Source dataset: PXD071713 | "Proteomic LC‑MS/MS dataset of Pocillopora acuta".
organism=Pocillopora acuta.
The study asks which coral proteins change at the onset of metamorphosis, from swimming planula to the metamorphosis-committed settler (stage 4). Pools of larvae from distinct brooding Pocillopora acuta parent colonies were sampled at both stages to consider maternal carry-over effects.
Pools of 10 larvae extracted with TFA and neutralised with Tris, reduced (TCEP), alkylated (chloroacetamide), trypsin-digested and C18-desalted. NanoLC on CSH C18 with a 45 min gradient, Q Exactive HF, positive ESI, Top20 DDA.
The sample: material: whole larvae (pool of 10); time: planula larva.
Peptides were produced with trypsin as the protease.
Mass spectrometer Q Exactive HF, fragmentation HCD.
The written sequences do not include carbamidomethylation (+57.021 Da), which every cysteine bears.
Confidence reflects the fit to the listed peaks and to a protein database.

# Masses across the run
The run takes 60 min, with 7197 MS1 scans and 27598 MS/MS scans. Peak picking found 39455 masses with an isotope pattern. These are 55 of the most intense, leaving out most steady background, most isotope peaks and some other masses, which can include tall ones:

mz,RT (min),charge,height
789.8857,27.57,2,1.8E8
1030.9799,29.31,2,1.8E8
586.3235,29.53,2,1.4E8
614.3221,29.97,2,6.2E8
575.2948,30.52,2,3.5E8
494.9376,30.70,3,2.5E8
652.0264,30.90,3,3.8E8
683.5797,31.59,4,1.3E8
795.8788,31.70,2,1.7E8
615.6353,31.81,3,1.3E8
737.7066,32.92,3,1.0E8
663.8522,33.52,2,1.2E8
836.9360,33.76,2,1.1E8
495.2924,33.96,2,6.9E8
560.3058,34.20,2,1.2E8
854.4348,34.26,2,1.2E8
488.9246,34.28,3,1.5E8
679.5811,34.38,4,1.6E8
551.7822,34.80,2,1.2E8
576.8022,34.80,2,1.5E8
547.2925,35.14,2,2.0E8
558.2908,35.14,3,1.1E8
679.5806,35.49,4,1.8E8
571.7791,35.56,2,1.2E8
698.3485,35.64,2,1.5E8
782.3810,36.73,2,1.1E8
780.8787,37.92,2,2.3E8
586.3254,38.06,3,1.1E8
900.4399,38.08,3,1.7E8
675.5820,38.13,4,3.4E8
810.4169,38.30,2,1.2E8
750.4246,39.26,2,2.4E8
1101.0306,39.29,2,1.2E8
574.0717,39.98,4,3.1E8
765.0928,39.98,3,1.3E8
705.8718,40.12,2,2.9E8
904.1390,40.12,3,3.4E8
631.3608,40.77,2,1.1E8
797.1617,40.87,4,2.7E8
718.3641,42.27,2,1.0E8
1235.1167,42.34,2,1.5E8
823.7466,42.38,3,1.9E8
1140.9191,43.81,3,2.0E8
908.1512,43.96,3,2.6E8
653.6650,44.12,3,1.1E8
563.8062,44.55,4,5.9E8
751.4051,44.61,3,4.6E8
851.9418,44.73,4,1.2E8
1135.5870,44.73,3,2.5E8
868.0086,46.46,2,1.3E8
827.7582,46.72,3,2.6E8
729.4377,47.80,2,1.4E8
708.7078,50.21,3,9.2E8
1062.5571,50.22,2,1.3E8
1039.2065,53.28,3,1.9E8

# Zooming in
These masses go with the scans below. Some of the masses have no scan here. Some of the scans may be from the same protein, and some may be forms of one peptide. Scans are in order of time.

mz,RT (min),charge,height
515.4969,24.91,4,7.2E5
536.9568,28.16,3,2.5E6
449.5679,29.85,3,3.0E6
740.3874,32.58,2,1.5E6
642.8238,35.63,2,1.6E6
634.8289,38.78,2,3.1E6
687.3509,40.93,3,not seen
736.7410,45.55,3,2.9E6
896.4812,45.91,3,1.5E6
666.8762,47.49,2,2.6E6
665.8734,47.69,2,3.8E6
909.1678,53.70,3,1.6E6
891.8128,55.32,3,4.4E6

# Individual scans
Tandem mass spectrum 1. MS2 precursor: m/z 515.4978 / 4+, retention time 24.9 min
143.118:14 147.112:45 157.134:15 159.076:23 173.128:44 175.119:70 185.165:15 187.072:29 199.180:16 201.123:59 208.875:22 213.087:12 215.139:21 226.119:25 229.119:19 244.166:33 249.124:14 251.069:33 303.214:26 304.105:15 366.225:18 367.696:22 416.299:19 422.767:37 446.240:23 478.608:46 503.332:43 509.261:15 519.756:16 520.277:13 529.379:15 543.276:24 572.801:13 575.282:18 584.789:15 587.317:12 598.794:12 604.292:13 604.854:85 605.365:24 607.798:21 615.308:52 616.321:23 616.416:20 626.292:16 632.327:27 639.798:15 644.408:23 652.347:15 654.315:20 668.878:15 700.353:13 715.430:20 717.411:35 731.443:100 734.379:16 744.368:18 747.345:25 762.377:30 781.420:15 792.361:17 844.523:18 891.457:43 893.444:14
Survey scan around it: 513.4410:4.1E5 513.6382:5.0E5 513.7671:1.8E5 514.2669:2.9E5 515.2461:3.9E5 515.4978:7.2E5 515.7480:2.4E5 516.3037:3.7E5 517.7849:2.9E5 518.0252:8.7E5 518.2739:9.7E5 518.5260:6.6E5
Peak labels: 175.119 y1 | 303.214 y2 | 416.299 y3 | 529.379 y4 | 644.408 y5 | 731.443 y6 | 366.225 y6++ | 446.240 y7++ | 519.756 y8++ | 201.123 b2 | 615.308 b5 | 762.377 b6 | 575.282 y9-H2O++ | 639.798 y10-H2O++ | 744.368 b6-H2O | 173.128 a2 | 587.317 a5 | 734.379 a6
Potential peptides: {"VTREEFEEM[+15.9949]CSDLLKR via the M+1 peak": 0.99}

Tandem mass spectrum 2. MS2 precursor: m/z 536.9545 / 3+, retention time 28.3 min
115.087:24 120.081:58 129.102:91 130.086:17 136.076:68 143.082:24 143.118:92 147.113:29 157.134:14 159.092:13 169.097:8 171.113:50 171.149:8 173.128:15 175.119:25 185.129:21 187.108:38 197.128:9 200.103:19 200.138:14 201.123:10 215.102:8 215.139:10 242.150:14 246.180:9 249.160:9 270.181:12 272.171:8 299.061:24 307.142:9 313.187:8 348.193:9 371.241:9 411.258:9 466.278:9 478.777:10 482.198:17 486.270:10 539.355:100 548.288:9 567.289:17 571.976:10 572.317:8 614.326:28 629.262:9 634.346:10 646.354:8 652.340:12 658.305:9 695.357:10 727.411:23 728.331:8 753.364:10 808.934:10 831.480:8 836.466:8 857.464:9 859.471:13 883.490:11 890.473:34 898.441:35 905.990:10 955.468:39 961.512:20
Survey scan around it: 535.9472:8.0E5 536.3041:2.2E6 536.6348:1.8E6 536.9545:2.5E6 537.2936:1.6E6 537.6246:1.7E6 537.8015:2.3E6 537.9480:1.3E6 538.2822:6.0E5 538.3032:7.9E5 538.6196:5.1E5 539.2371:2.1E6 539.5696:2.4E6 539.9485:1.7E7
Peak labels: 147.113 y1 | 466.278 y3 | 652.340 y5 | 836.466 y7 | 658.305 b6 | 129.102 y1-H2O | 130.086 y1-NH3 | 136.076 imm Y
Potential peptides: {"KDDGELLALADYRK via the M+2 peak": 0.50}

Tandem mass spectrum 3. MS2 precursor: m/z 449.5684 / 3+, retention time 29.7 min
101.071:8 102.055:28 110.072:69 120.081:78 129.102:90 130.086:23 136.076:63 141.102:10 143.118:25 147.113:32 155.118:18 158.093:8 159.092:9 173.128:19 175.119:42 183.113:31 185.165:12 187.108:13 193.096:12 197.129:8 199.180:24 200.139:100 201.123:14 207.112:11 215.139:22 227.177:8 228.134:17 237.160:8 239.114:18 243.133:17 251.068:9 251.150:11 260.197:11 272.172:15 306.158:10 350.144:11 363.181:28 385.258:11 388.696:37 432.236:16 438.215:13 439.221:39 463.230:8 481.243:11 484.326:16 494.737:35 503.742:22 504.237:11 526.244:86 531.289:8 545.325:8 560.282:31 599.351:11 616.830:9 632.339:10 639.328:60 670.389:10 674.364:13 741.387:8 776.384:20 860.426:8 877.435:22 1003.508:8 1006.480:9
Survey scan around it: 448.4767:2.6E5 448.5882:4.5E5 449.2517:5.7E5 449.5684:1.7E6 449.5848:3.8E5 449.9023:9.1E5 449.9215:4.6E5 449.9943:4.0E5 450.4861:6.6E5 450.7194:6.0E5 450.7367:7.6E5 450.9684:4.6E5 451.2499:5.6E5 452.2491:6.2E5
Peak labels: 175.119 y1 | 306.158 y2 | 363.181 y3 | 526.244 y4 | 639.328 y5 | 776.384 y6 | 388.696 y6++ | 877.435 y7 | 439.221 y7++ | 1006.480 y8 | 503.742 y8++ | 560.282 y9++ | 616.830 y10++ | 228.134 b2 | 158.093 y1-NH3 | 494.737 y8-H2O++ | 200.139 a2 | 199.180 internal-LL-CO | 215.139 internal-LE-CO | 227.177 internal-LL | 239.114 internal-TH | 243.133 internal-LE | 251.150 internal-HI | 481.243 internal-LETH | 102.055 imm E | 110.072 imm H | 136.076 imm Y
Potential peptides: {"NLLETHIYGMR": 0.99}

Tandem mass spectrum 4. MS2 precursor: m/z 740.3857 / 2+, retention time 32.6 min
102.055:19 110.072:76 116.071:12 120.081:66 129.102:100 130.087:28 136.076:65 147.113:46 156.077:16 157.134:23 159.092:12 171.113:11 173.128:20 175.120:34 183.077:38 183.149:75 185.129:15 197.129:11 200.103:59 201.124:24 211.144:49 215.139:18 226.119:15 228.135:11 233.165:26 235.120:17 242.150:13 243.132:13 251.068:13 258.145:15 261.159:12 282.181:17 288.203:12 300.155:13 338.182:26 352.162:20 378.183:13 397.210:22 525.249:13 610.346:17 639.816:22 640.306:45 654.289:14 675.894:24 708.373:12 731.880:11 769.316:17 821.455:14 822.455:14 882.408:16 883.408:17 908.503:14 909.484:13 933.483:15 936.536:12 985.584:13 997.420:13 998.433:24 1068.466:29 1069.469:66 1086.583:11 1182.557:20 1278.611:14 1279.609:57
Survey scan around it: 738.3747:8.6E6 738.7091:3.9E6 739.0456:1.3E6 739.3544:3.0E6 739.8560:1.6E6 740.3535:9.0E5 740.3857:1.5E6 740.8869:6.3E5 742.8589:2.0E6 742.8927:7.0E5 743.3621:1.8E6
Peak labels: 175.120 y1 | 338.182 y2 | 708.373 y6 | 821.455 y7 | 226.119 b2-H2O | 640.306 b6-H2O | 102.055 imm E | 136.076 imm Y | 822.455 y7 iso1
Potential peptides: {"KDDGELLALADYR via the M+1 peak": 0.45}

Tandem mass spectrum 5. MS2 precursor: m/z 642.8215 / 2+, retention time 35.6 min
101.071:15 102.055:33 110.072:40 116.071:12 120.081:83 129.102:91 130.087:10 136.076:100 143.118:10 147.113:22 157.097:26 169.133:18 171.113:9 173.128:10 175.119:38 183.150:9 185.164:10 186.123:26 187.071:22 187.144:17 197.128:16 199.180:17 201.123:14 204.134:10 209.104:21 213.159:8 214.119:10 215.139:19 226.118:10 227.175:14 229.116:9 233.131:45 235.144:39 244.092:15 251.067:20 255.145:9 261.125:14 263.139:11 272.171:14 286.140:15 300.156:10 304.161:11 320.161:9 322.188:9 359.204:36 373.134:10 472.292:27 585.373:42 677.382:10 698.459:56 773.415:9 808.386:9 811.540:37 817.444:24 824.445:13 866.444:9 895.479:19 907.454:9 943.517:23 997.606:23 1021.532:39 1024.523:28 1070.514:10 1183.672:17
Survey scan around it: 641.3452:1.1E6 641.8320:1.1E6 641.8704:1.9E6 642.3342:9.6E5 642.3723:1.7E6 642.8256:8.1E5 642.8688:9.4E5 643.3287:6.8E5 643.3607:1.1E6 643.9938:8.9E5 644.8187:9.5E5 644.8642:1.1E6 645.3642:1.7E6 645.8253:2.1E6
Peak labels: 175.119 y1 | 677.382 y6 | 824.445 y7 | 895.479 y8 | 1024.523 y9 | 261.125 b2 | 197.128 b2-CH4SO | 233.131 a2 | 102.055 imm E | 120.081 imm F
Potential peptides: {"M[+15.9949]IEAFNFVAAR": 0.99}
Probably mixed in: VGEGEILLISPR, 2+, precursor 641.87. Ions: 157.097 b2 | 272.171 y2 | 286.140 b3 | 359.204 y3 | 472.292 y4 | 585.373 y5 | 698.459 y6 | 811.540 y7 | 997.606 y9 | 1183.672 y11

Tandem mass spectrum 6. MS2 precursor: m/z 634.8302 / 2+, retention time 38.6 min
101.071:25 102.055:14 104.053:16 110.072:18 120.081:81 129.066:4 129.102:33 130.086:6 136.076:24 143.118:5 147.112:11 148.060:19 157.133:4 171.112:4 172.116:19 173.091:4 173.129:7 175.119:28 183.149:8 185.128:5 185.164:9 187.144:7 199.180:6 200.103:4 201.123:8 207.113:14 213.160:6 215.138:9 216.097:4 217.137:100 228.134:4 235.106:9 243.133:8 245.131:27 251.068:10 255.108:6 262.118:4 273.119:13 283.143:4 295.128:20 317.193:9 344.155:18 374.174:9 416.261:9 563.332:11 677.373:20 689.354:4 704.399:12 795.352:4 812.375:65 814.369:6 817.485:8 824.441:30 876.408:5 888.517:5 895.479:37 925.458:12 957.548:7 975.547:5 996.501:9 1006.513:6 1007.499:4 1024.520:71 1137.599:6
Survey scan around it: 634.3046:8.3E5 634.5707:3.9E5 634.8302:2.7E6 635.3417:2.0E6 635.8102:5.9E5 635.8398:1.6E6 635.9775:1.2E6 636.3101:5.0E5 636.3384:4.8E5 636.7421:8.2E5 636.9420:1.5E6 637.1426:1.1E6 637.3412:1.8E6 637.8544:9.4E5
Compared with scan 5, the neutral mass is about 15.98 Da lighter. Recurring here: scan 5's y1, y6, y7, y8 and y9.
Peak labels: 175.119 y1 | 317.193 y3 | 416.261 y4 | 563.332 y5 | 677.373 y6 | 824.441 y7 | 895.479 y8 | 1024.520 y9 | 1137.599 y10 | 245.131 b2 | 374.174 b3 | 1006.513 y9-H2O | 1007.499 y9-NH3 | 217.137 a2 | 143.118 internal-VA-CO | 171.112 internal-VA | 215.138 internal-IE-CO | 243.133 internal-IE | 262.118 internal-FN | 102.055 imm E | 104.053 imm M | 120.081 imm F
Potential peptides: {"MIEAFNFVAAR": 0.90}
Probably mixed in: KVVTEFIASFE, 2+, precursor 635.34. Ions: 148.060 y1 | 295.128 y2 | 704.399 b6 | 817.485 b7 | 888.517 b8 | 975.547 b9

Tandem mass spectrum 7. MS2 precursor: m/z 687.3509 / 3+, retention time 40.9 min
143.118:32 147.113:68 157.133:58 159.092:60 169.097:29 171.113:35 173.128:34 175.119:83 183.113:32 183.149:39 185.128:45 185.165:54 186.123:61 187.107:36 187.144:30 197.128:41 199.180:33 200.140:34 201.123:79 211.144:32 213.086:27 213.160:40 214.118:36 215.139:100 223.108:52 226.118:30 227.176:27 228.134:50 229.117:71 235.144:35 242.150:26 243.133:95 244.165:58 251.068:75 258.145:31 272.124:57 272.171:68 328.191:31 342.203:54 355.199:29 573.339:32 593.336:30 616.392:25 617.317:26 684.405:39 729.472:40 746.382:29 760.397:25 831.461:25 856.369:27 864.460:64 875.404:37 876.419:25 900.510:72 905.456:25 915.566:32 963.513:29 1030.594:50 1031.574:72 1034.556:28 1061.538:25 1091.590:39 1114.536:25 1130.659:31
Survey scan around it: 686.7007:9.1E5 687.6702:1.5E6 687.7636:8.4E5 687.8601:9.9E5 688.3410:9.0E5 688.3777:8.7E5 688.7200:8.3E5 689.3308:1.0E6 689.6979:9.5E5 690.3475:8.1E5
Peak labels: 147.113 y1 | 573.339 y6 | 864.460 y8 | 963.513 y9 | 1034.556 y10 | 1091.590 y11 | 214.118 b2 | 856.369 b9 | 187.107 y2-NH3 | 186.123 a2
Potential peptides: {"NVNADEAAALGAVYQAANLGK": 0.90}

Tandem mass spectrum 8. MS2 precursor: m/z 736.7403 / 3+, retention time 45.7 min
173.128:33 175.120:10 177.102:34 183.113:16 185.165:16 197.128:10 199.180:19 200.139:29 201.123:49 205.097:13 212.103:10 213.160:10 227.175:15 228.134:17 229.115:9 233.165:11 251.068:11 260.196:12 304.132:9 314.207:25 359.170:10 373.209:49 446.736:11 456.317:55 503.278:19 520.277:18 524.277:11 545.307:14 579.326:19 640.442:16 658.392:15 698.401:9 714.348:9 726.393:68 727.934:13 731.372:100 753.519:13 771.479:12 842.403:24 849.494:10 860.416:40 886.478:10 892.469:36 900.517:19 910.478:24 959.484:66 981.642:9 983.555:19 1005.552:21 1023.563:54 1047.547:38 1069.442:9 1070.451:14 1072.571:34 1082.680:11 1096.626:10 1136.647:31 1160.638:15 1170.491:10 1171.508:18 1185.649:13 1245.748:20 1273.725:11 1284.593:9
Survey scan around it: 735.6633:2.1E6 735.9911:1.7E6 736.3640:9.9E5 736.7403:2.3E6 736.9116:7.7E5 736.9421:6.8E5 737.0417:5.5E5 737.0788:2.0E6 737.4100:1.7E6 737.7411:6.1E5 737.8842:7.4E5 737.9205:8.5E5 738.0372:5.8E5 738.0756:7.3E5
Peak labels: 373.209 y3 | 520.277 y4 | 731.372 y6 | 860.416 y7 | 959.484 y8 | 1072.571 y9 | 1185.649 y10 | 579.326 b5 | 726.393 b6 | 910.478 b8 | 1023.563 b9 | 1136.647 b10 | 714.348 y6-NH3 | 842.403 y7-H2O | 892.469 b8-H2O | 446.736 b8-H2O++ | 1005.552 b9-H2O | 503.278 b9-H2O++ | 698.401 a6 | 185.165 internal-LV-CO | 199.180 internal-II-CO | 212.103 internal-PN | 213.160 internal-LV | 227.175 internal-II | 359.170 internal-PNF
Potential peptides: {"LHSQLFPSIILVEPNFPEK": 0.99}
Probably mixed in: TVLIM[+15.9949]ELINNVAK, 2+, precursor 737.42. Ions: 201.123 b2 | 314.207 b3 | 545.307 y5 | 658.392 y6 | 771.479 y7 | 900.517 y8 | 1047.547 y9 | 1160.638 y10 | 1273.725 y11

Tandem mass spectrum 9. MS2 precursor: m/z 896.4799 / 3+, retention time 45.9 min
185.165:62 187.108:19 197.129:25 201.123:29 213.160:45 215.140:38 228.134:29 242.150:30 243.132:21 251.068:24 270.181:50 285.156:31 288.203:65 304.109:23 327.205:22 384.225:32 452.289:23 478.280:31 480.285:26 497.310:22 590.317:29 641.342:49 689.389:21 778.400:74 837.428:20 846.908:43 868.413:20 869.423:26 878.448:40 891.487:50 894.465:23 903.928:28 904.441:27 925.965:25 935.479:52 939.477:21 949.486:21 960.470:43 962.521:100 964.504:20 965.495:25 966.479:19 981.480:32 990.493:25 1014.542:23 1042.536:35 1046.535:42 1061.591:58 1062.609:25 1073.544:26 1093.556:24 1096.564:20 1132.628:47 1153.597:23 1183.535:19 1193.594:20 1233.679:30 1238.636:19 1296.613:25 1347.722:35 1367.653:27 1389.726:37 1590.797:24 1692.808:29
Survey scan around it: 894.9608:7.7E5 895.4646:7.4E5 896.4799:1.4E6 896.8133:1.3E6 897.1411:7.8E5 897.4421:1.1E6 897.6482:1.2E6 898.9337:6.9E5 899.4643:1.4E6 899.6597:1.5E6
Peak labels: 478.280 y4 | 641.342 y5 | 778.400 y6 | 891.487 y7 | 962.521 y8 | 1061.591 y9 | 1132.628 y10 | 1233.679 y11 | 1347.722 y12 | 1590.797 y14 | 869.423 y15++ | 925.965 y16++ | 1046.535 y18++ | 213.160 b2 | 270.181 b3 | 497.310 b5 | 837.428 y15-CH4SO++ | 981.480 y17-NH3++ | 1014.542 y18-CH4SO++ | 480.285 b5-NH3 | 185.165 a2 | 228.134 internal-LN | 242.150 internal-LQ | 285.156 internal-GLN | 327.205 internal-LNV | 384.225 internal-VGLN
Potential peptides: {"LVGLNVLQLM[+15.9949]NENTAVALHYGVFR": 0.99}

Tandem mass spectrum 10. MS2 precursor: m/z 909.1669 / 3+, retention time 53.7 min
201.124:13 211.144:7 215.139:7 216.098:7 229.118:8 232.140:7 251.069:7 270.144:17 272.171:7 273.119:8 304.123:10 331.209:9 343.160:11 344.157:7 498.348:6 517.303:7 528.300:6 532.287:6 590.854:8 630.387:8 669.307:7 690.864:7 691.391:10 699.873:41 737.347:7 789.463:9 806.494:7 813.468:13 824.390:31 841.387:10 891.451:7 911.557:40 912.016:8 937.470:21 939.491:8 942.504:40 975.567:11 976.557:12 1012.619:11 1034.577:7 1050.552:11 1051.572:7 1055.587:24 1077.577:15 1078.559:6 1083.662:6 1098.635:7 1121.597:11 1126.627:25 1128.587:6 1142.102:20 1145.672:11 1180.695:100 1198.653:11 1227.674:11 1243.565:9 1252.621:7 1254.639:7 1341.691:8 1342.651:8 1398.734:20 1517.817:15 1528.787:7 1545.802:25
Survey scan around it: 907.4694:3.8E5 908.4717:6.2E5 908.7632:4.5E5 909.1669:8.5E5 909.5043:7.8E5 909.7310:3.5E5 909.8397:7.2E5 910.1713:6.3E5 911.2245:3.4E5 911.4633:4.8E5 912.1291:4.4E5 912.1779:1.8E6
Peak labels: 517.303 y5 | 630.387 y6 | 911.557 y9 | 1012.619 y10 | 1083.662 y11 | 1180.695 y12 | 590.854 y12++ | 229.118 b2 | 532.287 b4 | 813.468 b7 | 942.504 b8 | 1055.587 b9 | 528.300 b9++ | 1126.627 b10 | 1227.674 b11 | 1341.691 b12 | 1398.734 b13 | 699.873 b13++ | 1545.802 b14 | 690.864 b13-H2O++ | 1528.787 b14-NH3 | 201.124 a2 | 1098.635 a10 | 1517.817 a14 | 216.098 internal-TN | 270.144 internal-PAT | 273.119 internal-TNG | 344.157 internal-ATNG
Potential peptides: {"DLFRPAIEIATNGFPATPAILAAVEK": 0.99}

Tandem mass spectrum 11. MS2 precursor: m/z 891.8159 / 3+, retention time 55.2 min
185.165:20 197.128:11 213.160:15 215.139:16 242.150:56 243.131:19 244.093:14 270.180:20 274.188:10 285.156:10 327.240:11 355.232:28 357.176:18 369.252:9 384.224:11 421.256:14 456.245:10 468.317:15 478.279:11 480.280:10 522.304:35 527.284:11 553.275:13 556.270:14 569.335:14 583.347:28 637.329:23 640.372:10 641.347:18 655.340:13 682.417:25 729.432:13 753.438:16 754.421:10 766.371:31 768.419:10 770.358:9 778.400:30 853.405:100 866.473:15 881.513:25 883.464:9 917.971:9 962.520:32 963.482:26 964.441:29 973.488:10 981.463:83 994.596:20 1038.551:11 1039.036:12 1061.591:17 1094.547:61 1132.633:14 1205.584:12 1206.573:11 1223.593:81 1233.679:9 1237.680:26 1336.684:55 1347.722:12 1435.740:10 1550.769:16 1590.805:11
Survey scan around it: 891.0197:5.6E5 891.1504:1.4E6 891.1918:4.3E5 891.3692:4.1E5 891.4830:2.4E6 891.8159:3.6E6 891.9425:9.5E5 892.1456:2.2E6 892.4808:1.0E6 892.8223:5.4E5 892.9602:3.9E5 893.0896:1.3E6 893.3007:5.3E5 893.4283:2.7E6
Peak labels: 421.256 y3 | 478.279 y4 | 641.347 y5 | 778.400 y6 | 962.520 y8 | 1061.591 y9 | 1132.633 y10 | 1233.679 y11 | 1347.722 y12 | 1590.805 y14 | 917.971 y16++ | 1038.551 y18++ | 213.160 b2 | 270.180 b3 | 973.488 y17-NH3++ | 480.280 b5-NH3 | 185.165 a2
Potential peptides: {"LVGLNVLQLMNENTAVALHYGVFR via the M+2 peak": 0.35, "LVGLN[+0.9840]VLQLMNENTAVALHYGVFR via the M+1 peak": 0.30, "LVGLNVLQ[+0.9840]LMNENTAVALHYGVFR via the M+1 peak": 0.30}
Probably mixed in: VAALLDVAQLQDVIEIQSEDTFVR, 3+, precursor 891.48. Ions: 242.150 b3 | 274.188 y2 | 355.232 b4 | 468.317 b5 | 522.304 y4 | 583.347 b6 | 637.329 y5 | 682.417 b7 | 766.371 y6 | 853.405 y7 | 881.513 b9 | 981.463 y8 | 994.596 b10 | 1094.547 y9 | 1223.593 y10 | 1237.680 b12 | 1336.684 y11 | 1435.740 y12 | 1550.769 y13

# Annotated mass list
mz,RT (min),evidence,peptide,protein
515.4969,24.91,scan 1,VTREEFEEM[+15.9949]CSDLLKR via the M+1 peak,Hypoxia up-regulated protein 1 (A0A3M6TNM7)
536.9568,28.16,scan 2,KDDGELLALADYRK via the M+2 peak (uncertain),"Gamma-glutamyltransferase (A0A3M6UBR7), if the peptide is right"
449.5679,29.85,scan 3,NLLETHIYGMR,Hypoxia up-regulated protein 1 (A0A3M6TNM7)
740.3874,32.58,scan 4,KDDGELLALADYR via the M+1 peak (only a guess),"Gamma-glutamyltransferase (A0A3M6UBR7), if the peptide is right"
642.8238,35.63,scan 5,M[+15.9949]IEAFNFVAAR,Gamma-glutamyltransferase (A0A3M6UBR7)
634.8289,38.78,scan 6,MIEAFNFVAAR,Gamma-glutamyltransferase (A0A3M6UBR7)
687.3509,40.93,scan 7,NVNADEAAALGAVYQAANLGK,Hypoxia up-regulated protein 1 (A0A3M6TNM7)
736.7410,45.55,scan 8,LHSQLFPSIILVEPNFPEK,Gamma-glutamyltransferase (A0A3M6UBR7)
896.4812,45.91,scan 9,LVGLNVLQLM[+15.9949]NENTAVALHYGVFR,Hypoxia up-regulated protein 1 (A0A3M6TNM7)
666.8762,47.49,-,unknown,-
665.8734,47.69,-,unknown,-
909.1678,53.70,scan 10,DLFRPAIEIATNGFPATPAILAAVEK,Gamma-glutamyltransferase (A0A3M6UBR7)
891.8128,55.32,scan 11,LVGLNVLQLMNENTAVALHYGVFR via the M+2 peak (uncertain),Hypoxia up-regulated protein 1 (A0A3M6TNM7)

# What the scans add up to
- Scans 1, 3, 7, 9 and 11: 4 peptides of Hypoxia up-regulated protein 1 (pdam_00001830, A0A3M6TNM7, Pocillopora damicornis). These scans cover residues 213-236, 363-378, 428-448 and 705-715 of its 1014 residues.
- Scans 5, 6, 8 and 10: 3 peptides of Gamma-glutamyltransferase (pdam_00020128, A0A3M6UBR7, Pocillopora damicornis). These scans cover residues 204-229, 365-375 and 550-568 of its 626 residues. Scans 2 and 4 may belong here too.